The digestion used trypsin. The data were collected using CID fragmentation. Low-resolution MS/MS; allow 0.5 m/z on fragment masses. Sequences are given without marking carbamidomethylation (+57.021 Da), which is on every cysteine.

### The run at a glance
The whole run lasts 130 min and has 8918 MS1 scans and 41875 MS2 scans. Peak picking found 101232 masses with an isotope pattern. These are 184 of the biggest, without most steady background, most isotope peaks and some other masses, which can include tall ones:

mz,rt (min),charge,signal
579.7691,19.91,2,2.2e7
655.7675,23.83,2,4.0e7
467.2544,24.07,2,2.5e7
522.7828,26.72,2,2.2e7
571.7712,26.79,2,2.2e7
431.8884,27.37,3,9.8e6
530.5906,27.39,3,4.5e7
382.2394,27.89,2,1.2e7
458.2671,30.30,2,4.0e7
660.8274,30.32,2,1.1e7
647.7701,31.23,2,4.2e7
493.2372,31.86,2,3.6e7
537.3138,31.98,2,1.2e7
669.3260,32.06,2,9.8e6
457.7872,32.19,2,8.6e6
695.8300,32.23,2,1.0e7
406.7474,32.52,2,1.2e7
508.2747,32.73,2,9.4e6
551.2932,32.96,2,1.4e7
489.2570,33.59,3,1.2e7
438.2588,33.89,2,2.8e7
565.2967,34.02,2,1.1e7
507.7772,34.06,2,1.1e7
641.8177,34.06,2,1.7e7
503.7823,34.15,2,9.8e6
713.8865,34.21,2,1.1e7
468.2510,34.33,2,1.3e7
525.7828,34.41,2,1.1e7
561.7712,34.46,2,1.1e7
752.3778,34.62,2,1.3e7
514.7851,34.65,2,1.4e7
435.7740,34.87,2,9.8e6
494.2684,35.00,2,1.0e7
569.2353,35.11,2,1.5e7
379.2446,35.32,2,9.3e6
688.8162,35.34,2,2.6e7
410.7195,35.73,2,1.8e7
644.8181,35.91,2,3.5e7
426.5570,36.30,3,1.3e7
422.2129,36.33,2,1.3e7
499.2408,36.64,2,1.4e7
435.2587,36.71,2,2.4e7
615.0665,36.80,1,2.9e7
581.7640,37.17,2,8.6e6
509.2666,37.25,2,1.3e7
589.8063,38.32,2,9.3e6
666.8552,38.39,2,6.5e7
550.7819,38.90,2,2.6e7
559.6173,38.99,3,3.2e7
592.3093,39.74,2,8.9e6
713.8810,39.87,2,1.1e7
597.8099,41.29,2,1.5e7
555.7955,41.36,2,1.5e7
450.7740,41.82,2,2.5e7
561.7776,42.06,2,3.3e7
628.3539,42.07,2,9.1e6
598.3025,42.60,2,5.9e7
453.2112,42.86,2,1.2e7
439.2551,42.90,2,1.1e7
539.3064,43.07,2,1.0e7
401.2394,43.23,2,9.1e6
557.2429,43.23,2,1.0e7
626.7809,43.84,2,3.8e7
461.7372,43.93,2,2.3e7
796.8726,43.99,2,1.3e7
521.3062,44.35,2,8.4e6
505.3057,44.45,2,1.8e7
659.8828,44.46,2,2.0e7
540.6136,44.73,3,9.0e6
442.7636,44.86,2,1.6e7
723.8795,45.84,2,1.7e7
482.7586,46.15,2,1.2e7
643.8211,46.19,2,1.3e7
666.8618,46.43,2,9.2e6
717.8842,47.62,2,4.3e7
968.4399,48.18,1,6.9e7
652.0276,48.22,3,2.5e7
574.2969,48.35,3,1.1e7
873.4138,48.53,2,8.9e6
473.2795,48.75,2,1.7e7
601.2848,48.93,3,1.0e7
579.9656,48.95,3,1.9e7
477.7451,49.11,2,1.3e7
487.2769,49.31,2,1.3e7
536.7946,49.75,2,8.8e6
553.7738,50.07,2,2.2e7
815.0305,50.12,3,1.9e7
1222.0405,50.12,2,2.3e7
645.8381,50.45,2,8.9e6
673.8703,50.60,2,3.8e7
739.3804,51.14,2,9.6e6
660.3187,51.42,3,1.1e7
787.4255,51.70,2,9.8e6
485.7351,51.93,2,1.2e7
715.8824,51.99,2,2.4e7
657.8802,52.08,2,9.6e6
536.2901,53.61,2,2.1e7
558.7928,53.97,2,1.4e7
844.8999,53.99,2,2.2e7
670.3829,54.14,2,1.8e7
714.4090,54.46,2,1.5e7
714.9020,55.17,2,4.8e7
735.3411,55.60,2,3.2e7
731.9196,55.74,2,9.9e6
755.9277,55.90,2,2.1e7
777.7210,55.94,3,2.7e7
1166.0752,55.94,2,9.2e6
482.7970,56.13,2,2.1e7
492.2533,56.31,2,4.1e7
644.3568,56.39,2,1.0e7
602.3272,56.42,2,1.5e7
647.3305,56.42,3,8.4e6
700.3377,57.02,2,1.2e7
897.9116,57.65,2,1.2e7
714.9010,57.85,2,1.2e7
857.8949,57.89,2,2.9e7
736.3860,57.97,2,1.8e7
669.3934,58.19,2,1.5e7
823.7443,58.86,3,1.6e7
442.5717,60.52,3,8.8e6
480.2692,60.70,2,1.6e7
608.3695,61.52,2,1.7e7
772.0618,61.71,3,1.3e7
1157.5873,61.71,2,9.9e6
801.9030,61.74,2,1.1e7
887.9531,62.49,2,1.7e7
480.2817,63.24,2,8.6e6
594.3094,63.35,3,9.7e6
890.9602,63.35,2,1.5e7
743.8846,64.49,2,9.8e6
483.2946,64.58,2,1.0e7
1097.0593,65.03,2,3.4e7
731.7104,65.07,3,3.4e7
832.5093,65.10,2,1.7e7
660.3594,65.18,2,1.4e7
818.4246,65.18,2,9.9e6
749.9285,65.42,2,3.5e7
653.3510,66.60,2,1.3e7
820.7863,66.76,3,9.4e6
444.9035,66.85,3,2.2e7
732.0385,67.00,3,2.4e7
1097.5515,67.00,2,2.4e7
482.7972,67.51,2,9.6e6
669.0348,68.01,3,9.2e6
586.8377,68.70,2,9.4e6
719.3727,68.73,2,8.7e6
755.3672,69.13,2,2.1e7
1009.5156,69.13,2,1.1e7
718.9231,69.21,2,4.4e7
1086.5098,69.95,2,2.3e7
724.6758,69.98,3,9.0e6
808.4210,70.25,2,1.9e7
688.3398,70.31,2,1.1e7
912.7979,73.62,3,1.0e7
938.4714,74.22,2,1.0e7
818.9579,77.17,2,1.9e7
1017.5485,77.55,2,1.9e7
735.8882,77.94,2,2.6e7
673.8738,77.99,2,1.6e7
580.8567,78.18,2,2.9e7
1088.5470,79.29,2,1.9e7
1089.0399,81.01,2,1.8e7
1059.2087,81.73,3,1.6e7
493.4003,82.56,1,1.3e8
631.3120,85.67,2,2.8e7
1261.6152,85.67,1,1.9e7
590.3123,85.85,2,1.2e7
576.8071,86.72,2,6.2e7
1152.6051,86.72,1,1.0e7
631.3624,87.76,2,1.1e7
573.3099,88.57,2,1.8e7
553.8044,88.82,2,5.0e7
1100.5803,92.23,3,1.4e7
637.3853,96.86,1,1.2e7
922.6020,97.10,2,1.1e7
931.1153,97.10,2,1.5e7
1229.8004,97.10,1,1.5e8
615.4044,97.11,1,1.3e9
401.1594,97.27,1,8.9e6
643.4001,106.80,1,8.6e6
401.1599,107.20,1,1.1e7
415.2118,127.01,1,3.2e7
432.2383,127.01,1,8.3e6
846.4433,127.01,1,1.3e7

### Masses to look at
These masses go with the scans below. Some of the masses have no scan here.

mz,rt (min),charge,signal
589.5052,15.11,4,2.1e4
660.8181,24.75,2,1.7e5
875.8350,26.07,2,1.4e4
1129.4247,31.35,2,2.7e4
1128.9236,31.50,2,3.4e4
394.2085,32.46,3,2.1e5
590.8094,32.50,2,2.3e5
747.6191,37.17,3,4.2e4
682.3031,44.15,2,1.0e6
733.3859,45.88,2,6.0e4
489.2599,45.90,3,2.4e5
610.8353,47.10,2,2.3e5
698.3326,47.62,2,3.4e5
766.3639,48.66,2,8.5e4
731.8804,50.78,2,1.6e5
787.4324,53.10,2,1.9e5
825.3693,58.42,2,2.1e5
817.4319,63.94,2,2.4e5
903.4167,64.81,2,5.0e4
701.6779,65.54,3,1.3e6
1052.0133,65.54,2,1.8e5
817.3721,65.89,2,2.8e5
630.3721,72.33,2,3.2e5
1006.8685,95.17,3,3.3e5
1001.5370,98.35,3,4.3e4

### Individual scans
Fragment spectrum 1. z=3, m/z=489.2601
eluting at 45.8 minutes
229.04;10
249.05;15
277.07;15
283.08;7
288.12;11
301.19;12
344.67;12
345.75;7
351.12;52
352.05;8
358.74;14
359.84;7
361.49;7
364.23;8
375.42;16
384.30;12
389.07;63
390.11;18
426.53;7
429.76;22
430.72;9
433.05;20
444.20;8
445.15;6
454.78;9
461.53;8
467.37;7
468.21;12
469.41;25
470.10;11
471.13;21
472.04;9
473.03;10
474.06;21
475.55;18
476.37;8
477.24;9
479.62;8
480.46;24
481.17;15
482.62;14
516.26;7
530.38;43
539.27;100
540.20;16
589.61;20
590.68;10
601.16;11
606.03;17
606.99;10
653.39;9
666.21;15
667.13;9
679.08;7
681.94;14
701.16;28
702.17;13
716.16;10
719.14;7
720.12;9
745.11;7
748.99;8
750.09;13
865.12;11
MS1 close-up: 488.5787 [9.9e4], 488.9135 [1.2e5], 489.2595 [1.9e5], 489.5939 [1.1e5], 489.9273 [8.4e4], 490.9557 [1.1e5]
Labelled peaks:
* 288.12 = y2
* 358.74 = y6++
* 389.07 = y3
* 390.11 = y3 13C
* 530.38 = b9-H2O++
* 539.27 = b9++
Peptide candidates:
#1 TRYDDVDLVTIR: 85%

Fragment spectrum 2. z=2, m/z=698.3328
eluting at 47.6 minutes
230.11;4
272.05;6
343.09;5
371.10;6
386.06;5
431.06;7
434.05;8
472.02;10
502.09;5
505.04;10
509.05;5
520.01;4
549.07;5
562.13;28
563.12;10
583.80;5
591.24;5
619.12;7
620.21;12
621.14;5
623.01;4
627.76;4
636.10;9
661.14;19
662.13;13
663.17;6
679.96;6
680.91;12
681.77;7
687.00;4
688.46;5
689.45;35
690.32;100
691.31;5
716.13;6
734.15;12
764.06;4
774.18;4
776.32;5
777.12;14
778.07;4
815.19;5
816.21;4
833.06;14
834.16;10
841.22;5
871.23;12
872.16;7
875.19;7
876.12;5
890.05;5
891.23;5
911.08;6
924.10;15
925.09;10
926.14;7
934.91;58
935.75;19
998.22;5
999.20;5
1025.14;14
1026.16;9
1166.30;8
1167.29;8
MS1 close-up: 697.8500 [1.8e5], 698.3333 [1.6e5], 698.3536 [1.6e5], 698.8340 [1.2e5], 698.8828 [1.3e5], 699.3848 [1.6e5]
Labelled peaks:
* 272.05 = b3
* 343.09 = a4
* 371.10 = b4
* 431.06 = y4
* 472.02 = b5
* 502.09 = y5
* 619.12 = b6
* 620.21 = y11++
* 662.13 = y6
* 663.17 = y6 13C
* 689.45 = p-H2O++
* 690.32 = p-NH3++
* 716.13 = b7-H2O
* 734.15 = b7
* 777.12 = y7
* 778.07 = y7 13C
* 924.10 = y8
* 925.09 = y8 13C
* 1025.14 = y9
* 1026.16 = y9 13C
Peptide candidates:
#1 GVDVTFDCAGLNK: 99%

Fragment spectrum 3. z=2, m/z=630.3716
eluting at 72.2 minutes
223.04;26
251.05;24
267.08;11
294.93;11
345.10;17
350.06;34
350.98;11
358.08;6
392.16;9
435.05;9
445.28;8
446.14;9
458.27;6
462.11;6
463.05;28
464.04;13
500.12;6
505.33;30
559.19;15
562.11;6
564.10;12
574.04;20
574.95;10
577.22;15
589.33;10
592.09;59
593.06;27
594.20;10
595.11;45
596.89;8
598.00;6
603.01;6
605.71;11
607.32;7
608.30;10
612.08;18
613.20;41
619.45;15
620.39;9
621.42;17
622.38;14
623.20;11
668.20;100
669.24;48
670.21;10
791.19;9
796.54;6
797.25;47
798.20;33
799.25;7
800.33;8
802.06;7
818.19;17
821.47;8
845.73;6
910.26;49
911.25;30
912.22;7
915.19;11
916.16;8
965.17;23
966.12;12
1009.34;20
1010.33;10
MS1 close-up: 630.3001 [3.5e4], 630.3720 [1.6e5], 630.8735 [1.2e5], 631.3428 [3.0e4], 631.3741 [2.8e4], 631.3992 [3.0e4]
Labelled peaks:
* 223.04 = a2
* 251.05 = b2
* 345.10 = y3
* 350.06 = b3
* 350.98 = b3 13C
* 435.05 = a4
* 458.27 = y4
* 463.05 = b4
* 505.33 = y9++
* 574.04 = b5-H2O
* 574.95 = b5-H2O 13C
* 592.09 = b5
* 593.06 = b5 13C
* 621.42 = p-H2O++
* 668.20 = y6
* 669.24 = y6 13C
* 797.25 = y7
* 802.06 = b7
* 910.26 = y8
* 911.25 = y8 13C
* 915.19 = b8
* 916.16 = b8 13C
* 1009.34 = y9
* 1010.33 = y9 13C
Peptide candidates:
#1 SYVLEPLLGLR: 99%

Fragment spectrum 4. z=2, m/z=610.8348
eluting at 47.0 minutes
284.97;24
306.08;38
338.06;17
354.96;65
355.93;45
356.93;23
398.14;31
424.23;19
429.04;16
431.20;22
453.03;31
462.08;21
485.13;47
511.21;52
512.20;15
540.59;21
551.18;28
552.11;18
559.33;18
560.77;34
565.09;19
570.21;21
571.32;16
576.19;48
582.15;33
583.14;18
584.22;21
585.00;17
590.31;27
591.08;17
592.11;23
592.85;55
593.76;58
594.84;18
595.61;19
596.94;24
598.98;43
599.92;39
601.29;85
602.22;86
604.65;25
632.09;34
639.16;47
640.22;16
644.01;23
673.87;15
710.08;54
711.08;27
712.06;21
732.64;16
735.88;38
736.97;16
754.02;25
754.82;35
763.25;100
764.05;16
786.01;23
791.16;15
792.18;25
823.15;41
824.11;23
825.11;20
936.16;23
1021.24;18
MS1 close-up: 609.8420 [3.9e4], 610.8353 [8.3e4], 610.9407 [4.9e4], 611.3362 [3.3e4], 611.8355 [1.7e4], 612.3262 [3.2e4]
Labelled peaks:
* 284.97 = b3
* 338.06 = y2
* 398.14 = b4
* 453.03 = y3
* 511.21 = b5
* 512.20 = b5 13C
* 565.09 = b6-NH3
* 582.15 = b6
* 639.16 = y5
* 640.22 = y5 13C
* 710.08 = y6
* 711.08 = y6 13C
* 823.15 = y7
* 824.11 = y7 13C
Peptide candidates:
#1 ANVIIASVDYR: 99%

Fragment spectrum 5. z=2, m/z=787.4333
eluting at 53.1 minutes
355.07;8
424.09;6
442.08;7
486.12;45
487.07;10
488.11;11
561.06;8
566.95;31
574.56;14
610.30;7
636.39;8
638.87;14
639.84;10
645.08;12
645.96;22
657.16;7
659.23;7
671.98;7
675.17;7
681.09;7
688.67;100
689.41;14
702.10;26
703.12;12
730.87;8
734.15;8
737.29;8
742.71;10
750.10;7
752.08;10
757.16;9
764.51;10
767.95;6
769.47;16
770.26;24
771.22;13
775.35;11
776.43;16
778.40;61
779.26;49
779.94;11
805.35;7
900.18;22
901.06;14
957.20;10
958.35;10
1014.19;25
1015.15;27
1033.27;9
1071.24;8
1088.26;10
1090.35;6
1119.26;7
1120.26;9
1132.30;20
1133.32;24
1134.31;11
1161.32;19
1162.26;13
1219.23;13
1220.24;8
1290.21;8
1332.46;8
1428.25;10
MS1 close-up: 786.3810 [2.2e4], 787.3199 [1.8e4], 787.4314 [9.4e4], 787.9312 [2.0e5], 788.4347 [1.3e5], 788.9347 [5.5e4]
Labelled peaks:
* 355.07 = b3
* 424.09 = b4-H2O
* 442.08 = b4
* 486.12 = y4
* 487.07 = y4 13C
* 566.95 = y10++
* 610.30 = y11++
* 752.08 = b7-NH3
* 778.40 = p-H2O++
* 805.35 = y7
* 1071.24 = b10-NH3
* 1088.26 = b10
* 1132.30 = y10
* 1219.23 = y11
* 1220.24 = y11 13C
* 1332.46 = y12
Peptide candidates:
#1 QILSPETGYVPITR: 90%

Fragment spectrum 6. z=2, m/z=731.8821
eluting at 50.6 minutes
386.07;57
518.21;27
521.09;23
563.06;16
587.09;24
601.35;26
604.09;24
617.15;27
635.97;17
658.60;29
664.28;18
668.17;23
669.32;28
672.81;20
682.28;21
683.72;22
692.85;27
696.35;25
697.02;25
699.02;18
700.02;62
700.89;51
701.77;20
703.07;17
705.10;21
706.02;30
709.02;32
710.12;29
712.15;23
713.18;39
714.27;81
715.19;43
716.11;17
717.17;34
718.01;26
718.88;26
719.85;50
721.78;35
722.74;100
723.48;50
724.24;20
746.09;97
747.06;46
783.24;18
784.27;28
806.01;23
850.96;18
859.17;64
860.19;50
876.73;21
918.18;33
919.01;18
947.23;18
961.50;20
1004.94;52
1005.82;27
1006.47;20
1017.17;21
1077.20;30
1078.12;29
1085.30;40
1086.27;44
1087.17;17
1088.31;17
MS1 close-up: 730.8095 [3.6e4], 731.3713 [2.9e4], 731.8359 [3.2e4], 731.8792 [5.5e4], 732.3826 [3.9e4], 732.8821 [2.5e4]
Labelled peaks:
* 386.07 = b4
* 521.09 = y4
* 722.74 = p-H2O++
Peptide candidates:
#1 TNVAGTLTLADVCK: 30%
#2 QKEMSLEDLITR: 10%
Different peptides fit this precursor.

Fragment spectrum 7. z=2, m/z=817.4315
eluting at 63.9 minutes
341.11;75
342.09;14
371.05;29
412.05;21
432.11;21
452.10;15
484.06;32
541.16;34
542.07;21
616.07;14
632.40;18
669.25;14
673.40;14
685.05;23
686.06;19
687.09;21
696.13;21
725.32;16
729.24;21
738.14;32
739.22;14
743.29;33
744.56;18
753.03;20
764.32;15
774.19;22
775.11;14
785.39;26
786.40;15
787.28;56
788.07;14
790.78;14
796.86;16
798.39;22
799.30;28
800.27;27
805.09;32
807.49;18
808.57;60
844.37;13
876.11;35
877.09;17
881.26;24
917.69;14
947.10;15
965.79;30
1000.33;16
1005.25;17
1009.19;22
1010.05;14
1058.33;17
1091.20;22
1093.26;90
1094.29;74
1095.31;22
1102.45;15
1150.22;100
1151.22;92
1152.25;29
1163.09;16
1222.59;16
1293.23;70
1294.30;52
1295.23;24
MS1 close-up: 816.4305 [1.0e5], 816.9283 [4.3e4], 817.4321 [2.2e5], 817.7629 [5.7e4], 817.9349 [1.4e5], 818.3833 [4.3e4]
Labelled peaks:
* 341.11 = y3
* 371.05 = b4
* 412.05 = y4
* 484.06 = b5
* 541.16 = b6
* 632.40 = y12++
* 685.05 = y6
* 753.03 = b8
* 808.57 = p-H2O++
* 881.26 = y8
* 1093.26 = y10
* 1094.29 = y10 13C
* 1150.22 = y11
* 1151.22 = y11 13C
* 1222.59 = b12
* 1293.23 = b13
* 1294.30 = b13 13C
Peptide candidates:
#1 ALDALGPDPVSWAPPK: 99%

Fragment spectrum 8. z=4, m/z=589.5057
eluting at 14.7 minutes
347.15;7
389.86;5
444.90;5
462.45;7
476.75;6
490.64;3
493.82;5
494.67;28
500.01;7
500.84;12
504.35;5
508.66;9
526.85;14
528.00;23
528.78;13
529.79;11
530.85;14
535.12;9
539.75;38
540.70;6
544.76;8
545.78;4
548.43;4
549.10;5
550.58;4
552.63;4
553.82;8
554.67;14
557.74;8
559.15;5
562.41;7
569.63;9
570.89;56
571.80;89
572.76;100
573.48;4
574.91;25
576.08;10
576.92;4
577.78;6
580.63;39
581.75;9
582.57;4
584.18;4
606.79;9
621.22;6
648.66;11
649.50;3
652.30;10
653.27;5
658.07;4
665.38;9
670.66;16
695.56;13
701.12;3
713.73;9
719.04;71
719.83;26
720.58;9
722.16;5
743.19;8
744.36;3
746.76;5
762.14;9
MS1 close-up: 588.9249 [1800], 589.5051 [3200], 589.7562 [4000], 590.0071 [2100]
Labelled peaks:
* 347.15 = y3
* 526.85 = b9++
* 648.66 = b11++
* 652.30 = y11++ or y16+++
* 695.56 = y17+++
* 719.04 = y18+++
Peptide candidates:
#1 AEAEHDRDQDEPNKEEDAEK: 98%

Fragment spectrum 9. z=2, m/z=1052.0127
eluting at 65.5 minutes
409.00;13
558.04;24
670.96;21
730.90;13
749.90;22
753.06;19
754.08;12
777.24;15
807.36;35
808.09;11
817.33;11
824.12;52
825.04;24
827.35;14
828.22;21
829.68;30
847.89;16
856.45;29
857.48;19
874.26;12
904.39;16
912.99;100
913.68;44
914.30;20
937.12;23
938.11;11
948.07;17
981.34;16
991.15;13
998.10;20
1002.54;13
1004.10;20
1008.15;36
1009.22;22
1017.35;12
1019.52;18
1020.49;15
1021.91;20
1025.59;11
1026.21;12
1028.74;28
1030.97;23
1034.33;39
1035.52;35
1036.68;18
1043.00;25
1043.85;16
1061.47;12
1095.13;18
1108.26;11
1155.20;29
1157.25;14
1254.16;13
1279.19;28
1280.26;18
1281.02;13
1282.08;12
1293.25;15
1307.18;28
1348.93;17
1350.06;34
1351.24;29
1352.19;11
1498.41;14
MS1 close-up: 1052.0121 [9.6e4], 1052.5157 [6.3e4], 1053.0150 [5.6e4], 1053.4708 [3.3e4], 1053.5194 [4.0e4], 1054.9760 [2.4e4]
Labelled peaks:
* 409.00 = y3
* 753.06 = y6
* 777.24 = y14++
* 824.12 = y7
* 825.04 = y7 13C
* 912.99 = y17++
* 937.12 = y8
* 938.11 = y8 13C
* 948.07 = b9
* 991.15 = y9-NH3
* 1008.15 = y9
* 1009.22 = y9 13C
* 1043.00 = p-H2O++
* 1095.13 = b10
* 1155.20 = y10
* 1279.19 = b12
* 1280.26 = b12 13C
Peptide candidates:
#1 YDIGTGFGHFAIATQDVYK: 99%

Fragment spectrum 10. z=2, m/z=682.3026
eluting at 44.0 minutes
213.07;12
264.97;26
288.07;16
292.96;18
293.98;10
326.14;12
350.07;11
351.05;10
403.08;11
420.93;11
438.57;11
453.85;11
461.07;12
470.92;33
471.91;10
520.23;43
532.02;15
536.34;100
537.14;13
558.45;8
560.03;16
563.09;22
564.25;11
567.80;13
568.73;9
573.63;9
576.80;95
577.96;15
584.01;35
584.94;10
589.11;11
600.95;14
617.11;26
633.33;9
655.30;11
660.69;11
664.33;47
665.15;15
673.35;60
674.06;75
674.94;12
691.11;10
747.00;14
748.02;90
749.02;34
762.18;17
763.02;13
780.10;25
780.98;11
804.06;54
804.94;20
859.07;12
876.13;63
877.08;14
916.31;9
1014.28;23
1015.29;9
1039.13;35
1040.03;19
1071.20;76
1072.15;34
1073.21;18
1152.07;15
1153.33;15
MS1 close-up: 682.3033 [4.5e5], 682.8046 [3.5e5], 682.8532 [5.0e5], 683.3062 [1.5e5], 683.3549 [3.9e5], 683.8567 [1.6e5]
Labelled peaks:
* 264.97 = a2
* 292.96 = b2
* 350.07 = b3
* 420.93 = y3
* 532.02 = a5
* 536.34 = y9++
* 560.03 = b5
* 584.01 = y4
* 584.94 = y4 13C
* 589.11 = a6
* 617.11 = b6
* 673.35 = p-H2O++
* 674.06 = p-NH3++
* 747.00 = y5
* 762.18 = b7-H2O
* 780.10 = b7
* 780.98 = b7 13C
* 804.06 = y6
* 804.94 = y6 13C
* 1014.28 = y8
* 1015.29 = y8 13C
* 1071.20 = y9
* 1072.15 = y9 13C
Peptide candidates:
#1 YEGPLGYYCNK: 99%

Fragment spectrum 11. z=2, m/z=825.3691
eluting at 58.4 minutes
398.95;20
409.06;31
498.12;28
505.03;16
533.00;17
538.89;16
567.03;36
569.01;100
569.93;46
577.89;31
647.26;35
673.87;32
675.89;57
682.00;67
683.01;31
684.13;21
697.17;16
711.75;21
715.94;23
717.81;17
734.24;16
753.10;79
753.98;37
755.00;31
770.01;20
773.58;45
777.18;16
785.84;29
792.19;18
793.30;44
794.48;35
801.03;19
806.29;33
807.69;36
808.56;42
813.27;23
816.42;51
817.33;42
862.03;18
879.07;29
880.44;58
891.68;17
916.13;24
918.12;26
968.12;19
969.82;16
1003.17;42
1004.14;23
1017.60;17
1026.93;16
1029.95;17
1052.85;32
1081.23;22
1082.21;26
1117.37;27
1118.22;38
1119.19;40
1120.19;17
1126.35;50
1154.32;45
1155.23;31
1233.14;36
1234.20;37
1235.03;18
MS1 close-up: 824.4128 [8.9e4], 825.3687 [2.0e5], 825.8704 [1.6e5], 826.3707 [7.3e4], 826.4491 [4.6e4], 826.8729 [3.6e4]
Labelled peaks:
* 398.95 = b4-H2O
* 409.06 = y3
* 569.01 = y4
* 569.93 = y4 13C
* 647.26 = b6
* 673.87 = y11++
* 682.00 = y5
* 683.01 = y5 13C
* 734.24 = b7
* 753.10 = y6
* 753.98 = y6 13C
* 816.42 = p-H2O++
* 879.07 = b8-H2O
* 916.13 = y7
* 968.12 = b9
* 1003.17 = y8
* 1004.14 = y8 13C
* 1081.23 = b10
* 1118.22 = y9
* 1233.14 = y10
Peptide candidates:
#1 FGVLDDSYALCM[Oxidation]SR: 99%

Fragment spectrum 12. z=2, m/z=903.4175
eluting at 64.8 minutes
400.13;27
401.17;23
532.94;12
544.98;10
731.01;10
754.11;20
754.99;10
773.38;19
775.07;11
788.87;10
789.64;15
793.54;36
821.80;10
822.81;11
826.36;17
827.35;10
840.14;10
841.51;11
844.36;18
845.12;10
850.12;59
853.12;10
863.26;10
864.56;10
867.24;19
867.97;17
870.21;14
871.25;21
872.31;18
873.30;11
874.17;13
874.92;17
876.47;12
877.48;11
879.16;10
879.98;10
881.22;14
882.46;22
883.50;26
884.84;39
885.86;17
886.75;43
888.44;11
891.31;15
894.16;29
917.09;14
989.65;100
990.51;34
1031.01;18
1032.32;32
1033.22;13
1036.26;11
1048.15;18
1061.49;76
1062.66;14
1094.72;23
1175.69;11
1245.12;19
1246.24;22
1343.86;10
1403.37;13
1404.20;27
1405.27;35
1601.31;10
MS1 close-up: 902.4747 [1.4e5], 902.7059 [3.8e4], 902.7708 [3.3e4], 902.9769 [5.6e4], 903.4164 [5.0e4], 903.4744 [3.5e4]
Labelled peaks:
* 754.11 = y8
* 754.99 = y8 13C
* 874.92 = y16++
Peptide candidates:
#1 GWAFVDVNYGGSTGYGR: 90%

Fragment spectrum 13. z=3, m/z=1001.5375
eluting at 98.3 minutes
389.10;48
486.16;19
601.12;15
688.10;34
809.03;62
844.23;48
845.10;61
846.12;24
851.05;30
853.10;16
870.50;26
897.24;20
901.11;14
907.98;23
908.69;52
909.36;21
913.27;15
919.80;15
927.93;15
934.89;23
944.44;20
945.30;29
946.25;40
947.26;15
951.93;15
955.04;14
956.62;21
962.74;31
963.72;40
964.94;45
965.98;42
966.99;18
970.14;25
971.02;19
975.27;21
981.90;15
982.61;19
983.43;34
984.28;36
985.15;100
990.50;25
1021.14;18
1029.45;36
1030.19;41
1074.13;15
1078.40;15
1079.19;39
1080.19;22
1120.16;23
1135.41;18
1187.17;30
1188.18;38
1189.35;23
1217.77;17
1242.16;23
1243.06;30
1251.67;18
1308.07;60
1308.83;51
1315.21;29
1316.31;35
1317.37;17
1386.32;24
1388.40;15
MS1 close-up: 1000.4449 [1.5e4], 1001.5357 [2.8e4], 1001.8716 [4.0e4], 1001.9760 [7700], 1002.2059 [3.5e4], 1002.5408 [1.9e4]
Labelled peaks:
* 389.10 = y3
* 601.12 = y5
* 688.10 = y6
* 809.03 = y15++
* 844.23 = y16++
* 851.05 = y7
* 870.50 = b15++
* 897.24 = b16-H2O++
* 908.69 = y17++
* 945.30 = b8
* 962.74 = b17++
* 964.94 = y18++
* 1021.14 = y9
* 1029.45 = y19++
* 1074.13 = b9
* 1078.40 = y10
* 1079.19 = y20++
* 1135.41 = y21++
* 1187.17 = b10
* 1308.07 = b24++
* 1315.21 = y24++ or b11
* 1386.32 = b12
Peptide candidates:
#1 LMEPVYLVEIQAPEQALGGIYSVLNQK: 99%

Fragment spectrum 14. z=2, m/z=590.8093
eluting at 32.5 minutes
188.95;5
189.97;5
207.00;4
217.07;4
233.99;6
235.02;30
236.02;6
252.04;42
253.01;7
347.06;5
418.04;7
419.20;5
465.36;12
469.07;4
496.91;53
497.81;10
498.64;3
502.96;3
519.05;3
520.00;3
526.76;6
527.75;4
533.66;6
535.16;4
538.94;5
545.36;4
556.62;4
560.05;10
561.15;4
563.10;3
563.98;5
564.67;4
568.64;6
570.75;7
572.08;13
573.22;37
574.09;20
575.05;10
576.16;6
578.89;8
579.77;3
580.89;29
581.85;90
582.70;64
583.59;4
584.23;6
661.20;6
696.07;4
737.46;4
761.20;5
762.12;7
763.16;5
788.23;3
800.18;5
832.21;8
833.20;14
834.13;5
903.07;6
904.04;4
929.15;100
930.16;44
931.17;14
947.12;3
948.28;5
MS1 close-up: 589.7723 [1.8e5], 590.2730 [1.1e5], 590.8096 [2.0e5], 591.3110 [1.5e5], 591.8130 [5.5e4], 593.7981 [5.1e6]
Labelled peaks:
* 235.02 = b2-NH3
* 252.04 = b2
* 347.06 = y3
* 418.04 = y4
* 465.36 = y8++
* 535.16 = b4
* 581.85 = p-H2O++
* 832.21 = y7
* 929.15 = y8
* 930.16 = y8 13C
Peptide candidates:
#1 NHPWVEAISK: 99%

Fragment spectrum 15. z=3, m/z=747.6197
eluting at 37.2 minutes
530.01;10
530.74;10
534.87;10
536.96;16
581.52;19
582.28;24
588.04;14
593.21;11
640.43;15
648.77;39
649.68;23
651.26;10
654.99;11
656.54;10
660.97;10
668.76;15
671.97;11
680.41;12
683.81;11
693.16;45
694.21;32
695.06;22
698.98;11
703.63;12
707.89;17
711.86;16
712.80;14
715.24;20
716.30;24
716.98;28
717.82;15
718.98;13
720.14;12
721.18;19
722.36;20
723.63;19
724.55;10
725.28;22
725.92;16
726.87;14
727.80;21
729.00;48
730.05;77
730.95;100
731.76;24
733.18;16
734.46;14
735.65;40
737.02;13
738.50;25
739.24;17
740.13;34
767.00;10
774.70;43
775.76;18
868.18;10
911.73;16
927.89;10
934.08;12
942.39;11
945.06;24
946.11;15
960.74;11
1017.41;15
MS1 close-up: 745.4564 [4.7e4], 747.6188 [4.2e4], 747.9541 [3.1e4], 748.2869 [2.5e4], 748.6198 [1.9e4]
Labelled peaks:
* 530.74 = b9++
* 648.77 = y11++
* 693.16 = y6
* 774.70 = b13++
* 942.39 = y16++
Peptide candidates:
#1 ENNPCCGIDCNDVGTNDMR: 60%

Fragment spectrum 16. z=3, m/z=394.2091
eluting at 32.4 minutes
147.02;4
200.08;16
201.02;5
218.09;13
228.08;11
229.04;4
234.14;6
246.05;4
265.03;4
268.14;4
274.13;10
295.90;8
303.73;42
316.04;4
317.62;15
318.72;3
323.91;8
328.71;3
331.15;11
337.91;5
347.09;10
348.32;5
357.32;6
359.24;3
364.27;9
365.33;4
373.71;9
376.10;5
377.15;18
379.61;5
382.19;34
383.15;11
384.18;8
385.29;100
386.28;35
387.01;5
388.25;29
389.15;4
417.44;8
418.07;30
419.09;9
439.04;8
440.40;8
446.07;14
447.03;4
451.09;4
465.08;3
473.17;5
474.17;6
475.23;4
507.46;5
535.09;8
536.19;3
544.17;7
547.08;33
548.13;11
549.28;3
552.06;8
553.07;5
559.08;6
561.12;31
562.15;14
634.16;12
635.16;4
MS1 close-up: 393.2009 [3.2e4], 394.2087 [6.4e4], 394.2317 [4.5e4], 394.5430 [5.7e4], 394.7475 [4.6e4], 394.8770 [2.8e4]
Same neutral mass as scan 14, in a different charge state and at about the same time. Recurring here: that scan's b4, y3 and y4.
Labelled peaks:
* 147.02 = y1
* 274.13 = y5++
* 317.62 = b5++
* 323.91 = y6++
* 347.09 = y3
* 382.19 = b6++
* 388.25 = p-H2O+++
* 417.44 = b7++
* 418.07 = y4
* 419.09 = y4 13C
* 535.09 = b4
* 536.19 = b4 13C
* 547.08 = y5
* 548.13 = y5 13C
* 634.16 = b5
* 635.16 = b5 13C
Peptide candidates:
#1 NHPWVEAISK: 99%

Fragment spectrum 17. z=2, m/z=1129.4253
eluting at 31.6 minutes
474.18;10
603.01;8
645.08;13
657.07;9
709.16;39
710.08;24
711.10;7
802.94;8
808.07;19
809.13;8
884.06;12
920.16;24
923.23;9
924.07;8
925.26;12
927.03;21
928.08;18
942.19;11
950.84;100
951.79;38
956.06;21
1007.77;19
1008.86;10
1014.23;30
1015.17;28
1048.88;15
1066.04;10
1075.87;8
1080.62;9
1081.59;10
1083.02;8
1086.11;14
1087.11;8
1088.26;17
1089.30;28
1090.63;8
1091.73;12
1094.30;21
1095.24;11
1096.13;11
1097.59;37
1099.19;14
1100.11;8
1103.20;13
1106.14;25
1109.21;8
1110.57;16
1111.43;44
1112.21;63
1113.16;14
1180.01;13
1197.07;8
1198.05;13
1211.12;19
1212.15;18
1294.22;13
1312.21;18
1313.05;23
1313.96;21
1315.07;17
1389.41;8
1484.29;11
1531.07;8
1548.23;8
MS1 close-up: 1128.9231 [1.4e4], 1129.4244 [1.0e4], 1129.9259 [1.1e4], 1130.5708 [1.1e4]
Labelled peaks:
* 709.16 = y6
* 808.07 = y7
* 809.13 = y7 13C
* 923.23 = y8
* 927.03 = b8-H2O
* 950.84 = y16++
* 1197.07 = y10
* 1294.22 = y11-H2O
* 1312.21 = y11
* 1548.23 = b13
Peptide candidates:
#1 ENNPCCGIDCNDVGTNDM[Oxidation]R via the M+1 peak: 55%

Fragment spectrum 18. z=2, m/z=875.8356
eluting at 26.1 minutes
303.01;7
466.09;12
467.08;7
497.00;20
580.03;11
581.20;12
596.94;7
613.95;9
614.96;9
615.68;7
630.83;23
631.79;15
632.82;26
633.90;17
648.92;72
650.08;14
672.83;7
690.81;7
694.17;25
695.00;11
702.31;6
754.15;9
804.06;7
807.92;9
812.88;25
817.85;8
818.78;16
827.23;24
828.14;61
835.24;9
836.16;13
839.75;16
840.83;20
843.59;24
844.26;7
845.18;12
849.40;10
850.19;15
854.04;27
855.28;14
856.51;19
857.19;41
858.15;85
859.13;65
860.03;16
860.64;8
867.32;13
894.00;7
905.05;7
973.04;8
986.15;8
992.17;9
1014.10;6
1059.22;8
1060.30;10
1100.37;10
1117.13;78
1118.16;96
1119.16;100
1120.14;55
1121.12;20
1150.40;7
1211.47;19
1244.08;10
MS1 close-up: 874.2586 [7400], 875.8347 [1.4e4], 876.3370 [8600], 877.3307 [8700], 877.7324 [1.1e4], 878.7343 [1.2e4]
Labelled peaks:
* 303.01 = y2
* 466.09 = y3
* 694.17 = y5
* 695.00 = y5 13C
* 754.15 = y12++
* 857.19 = y6
* 1100.37 = y8
Peptide candidates:
#1 DEM[Oxidation]DGSNEYNNYQR: 90%

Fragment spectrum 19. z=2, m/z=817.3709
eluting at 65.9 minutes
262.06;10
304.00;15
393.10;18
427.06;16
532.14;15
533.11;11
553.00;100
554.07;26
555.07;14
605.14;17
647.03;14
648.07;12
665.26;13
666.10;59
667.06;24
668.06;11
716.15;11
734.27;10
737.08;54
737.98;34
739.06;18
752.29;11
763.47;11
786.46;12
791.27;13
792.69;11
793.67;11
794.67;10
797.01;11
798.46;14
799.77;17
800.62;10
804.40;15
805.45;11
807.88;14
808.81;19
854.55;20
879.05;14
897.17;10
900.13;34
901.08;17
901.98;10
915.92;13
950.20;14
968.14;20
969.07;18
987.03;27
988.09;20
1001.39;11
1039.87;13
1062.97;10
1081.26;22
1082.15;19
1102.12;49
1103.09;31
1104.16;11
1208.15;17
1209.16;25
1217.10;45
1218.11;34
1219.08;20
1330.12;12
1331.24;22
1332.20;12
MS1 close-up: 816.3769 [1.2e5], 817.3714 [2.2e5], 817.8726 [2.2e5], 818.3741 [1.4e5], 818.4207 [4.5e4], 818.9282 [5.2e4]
Compared with scan 11, this peptide measures about 16.00 Da lighter. Recurring here: that scan's b6, b9 and b10. Moved by the same mass: scan 11's y4 to 553.00, y5 to 666.10, y6 to 737.08, y7 to 900.13, y9 to 1102.12.
Labelled peaks:
* 304.00 = b3
* 532.14 = b5
* 553.00 = y4
* 554.07 = y4 13C
* 647.03 = b6
* 666.10 = y5
* 667.06 = y5 13C
* 716.15 = b7-H2O
* 737.08 = y6
* 879.05 = b8-H2O
* 897.17 = b8
* 900.13 = y7
* 901.08 = y7 13C
* 950.20 = b9-H2O
* 968.14 = b9
* 1081.26 = b10
* 1082.15 = b10 13C
* 1102.12 = y9
* 1103.09 = y9 13C
* 1217.10 = y10
* 1218.11 = y10 13C
Peptide candidates:
#1 FGVLDDSYALCMSR: 99%

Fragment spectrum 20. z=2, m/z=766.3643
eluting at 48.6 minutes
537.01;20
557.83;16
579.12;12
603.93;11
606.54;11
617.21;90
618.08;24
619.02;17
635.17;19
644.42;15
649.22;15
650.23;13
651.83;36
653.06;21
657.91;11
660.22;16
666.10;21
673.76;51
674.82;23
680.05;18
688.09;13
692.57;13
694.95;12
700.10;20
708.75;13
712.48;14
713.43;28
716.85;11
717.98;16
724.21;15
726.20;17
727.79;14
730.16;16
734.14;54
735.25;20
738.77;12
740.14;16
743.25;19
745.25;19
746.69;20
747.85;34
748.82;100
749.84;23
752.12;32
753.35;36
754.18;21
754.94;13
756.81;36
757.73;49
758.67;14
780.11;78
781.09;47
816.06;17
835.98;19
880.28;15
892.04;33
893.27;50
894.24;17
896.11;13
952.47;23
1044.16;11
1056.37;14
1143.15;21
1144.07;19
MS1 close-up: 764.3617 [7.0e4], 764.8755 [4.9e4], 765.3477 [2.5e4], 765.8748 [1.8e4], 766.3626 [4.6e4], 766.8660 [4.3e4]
Labelled peaks:
* 537.01 = y4
* 692.57 = y12++
* 734.14 = b6-H2O
* 735.25 = b6-H2O 13C
* 752.12 = b6
* 780.11 = y7
* 781.09 = y7 13C
* 880.28 = b8
* 893.27 = y8
* 894.24 = y8 13C
* 1056.37 = y9
Peptide candidates:
#1 M[Oxidation]LQSYLGADSFQR: 99%

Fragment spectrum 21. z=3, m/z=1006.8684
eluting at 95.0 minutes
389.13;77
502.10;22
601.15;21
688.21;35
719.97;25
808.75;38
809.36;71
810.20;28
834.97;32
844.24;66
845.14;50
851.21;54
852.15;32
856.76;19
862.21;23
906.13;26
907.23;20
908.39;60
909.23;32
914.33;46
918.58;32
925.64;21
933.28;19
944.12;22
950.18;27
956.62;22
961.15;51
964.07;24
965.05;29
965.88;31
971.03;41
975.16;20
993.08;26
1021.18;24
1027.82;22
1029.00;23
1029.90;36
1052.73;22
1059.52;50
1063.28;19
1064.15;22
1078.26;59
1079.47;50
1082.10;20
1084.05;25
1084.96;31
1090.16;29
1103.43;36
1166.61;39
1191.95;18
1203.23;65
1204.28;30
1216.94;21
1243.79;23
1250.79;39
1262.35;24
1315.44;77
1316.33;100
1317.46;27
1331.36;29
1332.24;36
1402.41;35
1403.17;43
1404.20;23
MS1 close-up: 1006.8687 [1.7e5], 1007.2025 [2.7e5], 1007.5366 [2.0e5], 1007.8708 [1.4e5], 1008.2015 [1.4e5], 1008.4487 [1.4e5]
Compared with scan 13, the neutral mass is about 15.99 Da heavier. The peaks in common include that scan's y7, y9, y10, y15++, y16++, y17++, y18++ and y19++. Moved by the same mass, divided by the ion's charge: scan 13's b8 to 961.15, b9 to 1090.16, b10 to 1203.23, b12 to 1402.41, b17++ to 971.03.
Labelled peaks:
* 389.13 = y3
* 502.10 = y4
* 601.15 = y5
* 688.21 = y6
* 809.36 = y15++
* 844.24 = y16++
* 851.21 = y7
* 852.15 = y7 13C
* 862.21 = b7
* 908.39 = y17++
* 914.33 = b16++
* 933.28 = a8
* 961.15 = b8
* 965.05 = y18++
* 971.03 = b17++
* 1021.18 = y9
* 1027.82 = b19++
* 1029.90 = y19++
* 1078.26 = y10
* 1084.96 = b20++
* 1090.16 = b9
* 1203.23 = b10
* 1204.28 = b10 13C
* 1216.94 = y22++
* 1262.35 = y12
* 1315.44 = b24++ or y24++
* 1331.36 = b11
* 1402.41 = b12
Peptide candidates:
#1 LM[Oxidation]EPVYLVEIQAPEQALGGIYSVLNQK: 99%

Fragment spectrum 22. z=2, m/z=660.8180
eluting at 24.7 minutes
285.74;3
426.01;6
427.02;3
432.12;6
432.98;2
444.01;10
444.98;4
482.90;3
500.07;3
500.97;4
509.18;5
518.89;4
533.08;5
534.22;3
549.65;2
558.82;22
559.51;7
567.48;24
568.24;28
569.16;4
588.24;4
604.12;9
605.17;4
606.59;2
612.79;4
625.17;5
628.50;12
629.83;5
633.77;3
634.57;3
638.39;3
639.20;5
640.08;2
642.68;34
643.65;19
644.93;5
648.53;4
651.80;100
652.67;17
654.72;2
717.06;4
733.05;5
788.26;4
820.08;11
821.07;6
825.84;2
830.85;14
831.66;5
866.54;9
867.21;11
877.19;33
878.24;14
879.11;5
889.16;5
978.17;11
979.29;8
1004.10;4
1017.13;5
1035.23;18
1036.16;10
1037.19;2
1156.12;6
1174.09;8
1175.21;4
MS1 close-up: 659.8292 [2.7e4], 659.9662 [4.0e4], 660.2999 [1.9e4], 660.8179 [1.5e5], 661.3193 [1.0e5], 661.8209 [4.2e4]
Labelled peaks:
* 426.01 = b5-H2O
* 432.12 = y4
* 432.98 = y4 13C
* 444.01 = b5
* 482.90 = b6-H2O
* 500.97 = b6
* 533.08 = y5
* 558.82 = y12-H2O++
* 567.48 = y12++
* 604.12 = y6
* 605.17 = y6 13C
* 651.80 = p-H2O++
* 717.06 = b8
* 733.05 = y7
* 788.26 = b9
* 820.08 = y8
* 821.07 = y8 13C
* 877.19 = y9
* 878.24 = y9 13C
* 889.16 = b10
* 978.17 = y10
* 979.29 = y10 13C
* 1004.10 = b11
* 1035.23 = y11
* 1036.16 = y11 13C
Peptide candidates:
#1 ADVGTGSEATDAVK: 99%

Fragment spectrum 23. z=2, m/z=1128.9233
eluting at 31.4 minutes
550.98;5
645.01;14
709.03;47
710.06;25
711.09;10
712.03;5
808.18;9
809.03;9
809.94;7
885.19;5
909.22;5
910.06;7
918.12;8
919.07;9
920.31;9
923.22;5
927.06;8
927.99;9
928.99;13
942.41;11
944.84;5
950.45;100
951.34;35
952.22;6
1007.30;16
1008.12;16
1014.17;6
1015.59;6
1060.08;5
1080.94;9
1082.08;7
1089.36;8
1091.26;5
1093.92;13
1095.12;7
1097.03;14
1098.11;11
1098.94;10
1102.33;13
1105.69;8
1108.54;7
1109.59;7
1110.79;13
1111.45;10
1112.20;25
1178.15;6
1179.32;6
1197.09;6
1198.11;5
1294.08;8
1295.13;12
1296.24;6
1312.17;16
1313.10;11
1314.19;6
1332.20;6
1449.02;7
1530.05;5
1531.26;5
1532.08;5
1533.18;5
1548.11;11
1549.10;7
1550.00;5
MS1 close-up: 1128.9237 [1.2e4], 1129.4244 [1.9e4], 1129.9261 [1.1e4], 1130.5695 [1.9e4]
Labelled peaks:
* 550.98 = y4
* 709.03 = y6
* 710.06 = y6 13C
* 808.18 = y7
* 923.22 = y8
* 927.06 = b8-H2O
* 927.99 = b8-NH3
* 950.45 = y16++
* 1007.30 = y17++
* 1060.08 = b9
* 1179.32 = y10-H2O
* 1197.09 = y10
* 1198.11 = y10 13C
* 1312.17 = y11
* 1313.10 = y11 13C
* 1531.26 = b13-NH3
* 1532.08 = b13-NH3 13C
* 1548.11 = b13
* 1549.10 = b13 13C
Peptide candidates:
#1 ENNPCCGIDCNDVGTNDM[Oxidation]R: 90%

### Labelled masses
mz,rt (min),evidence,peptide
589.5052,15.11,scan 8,AEAEHDRDQDEPNKEEDAEK
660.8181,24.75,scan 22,ADVGTGSEATDAVK
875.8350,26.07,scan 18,DEM[Oxidation]DGSNEYNNYQR
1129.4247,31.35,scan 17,ENNPCCGIDCNDVGTNDM[Oxidation]R via the M+1 peak (uncertain)
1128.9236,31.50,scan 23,ENNPCCGIDCNDVGTNDM[Oxidation]R
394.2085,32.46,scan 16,NHPWVEAISK
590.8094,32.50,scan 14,NHPWVEAISK
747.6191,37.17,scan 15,ENNPCCGIDCNDVGTNDMR (uncertain)
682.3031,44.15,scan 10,YEGPLGYYCNK
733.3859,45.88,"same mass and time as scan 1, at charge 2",TRYDDVDLVTIR
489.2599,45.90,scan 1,TRYDDVDLVTIR
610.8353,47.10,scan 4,ANVIIASVDYR
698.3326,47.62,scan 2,GVDVTFDCAGLNK
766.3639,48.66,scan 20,M[Oxidation]LQSYLGADSFQR
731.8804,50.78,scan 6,TNVAGTLTLADVCK (only a guess)
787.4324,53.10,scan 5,QILSPETGYVPITR
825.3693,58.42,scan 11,FGVLDDSYALCM[Oxidation]SR
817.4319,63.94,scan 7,ALDALGPDPVSWAPPK
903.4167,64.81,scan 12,GWAFVDVNYGGSTGYGR
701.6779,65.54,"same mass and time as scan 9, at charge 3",YDIGTGFGHFAIATQDVYK
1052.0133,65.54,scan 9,YDIGTGFGHFAIATQDVYK
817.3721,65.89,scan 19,FGVLDDSYALCMSR
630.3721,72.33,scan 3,SYVLEPLLGLR
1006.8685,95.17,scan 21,LM[Oxidation]EPVYLVEIQAPEQALGGIYSVLNQK
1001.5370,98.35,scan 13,LMEPVYLVEIQAPEQALGGIYSVLNQK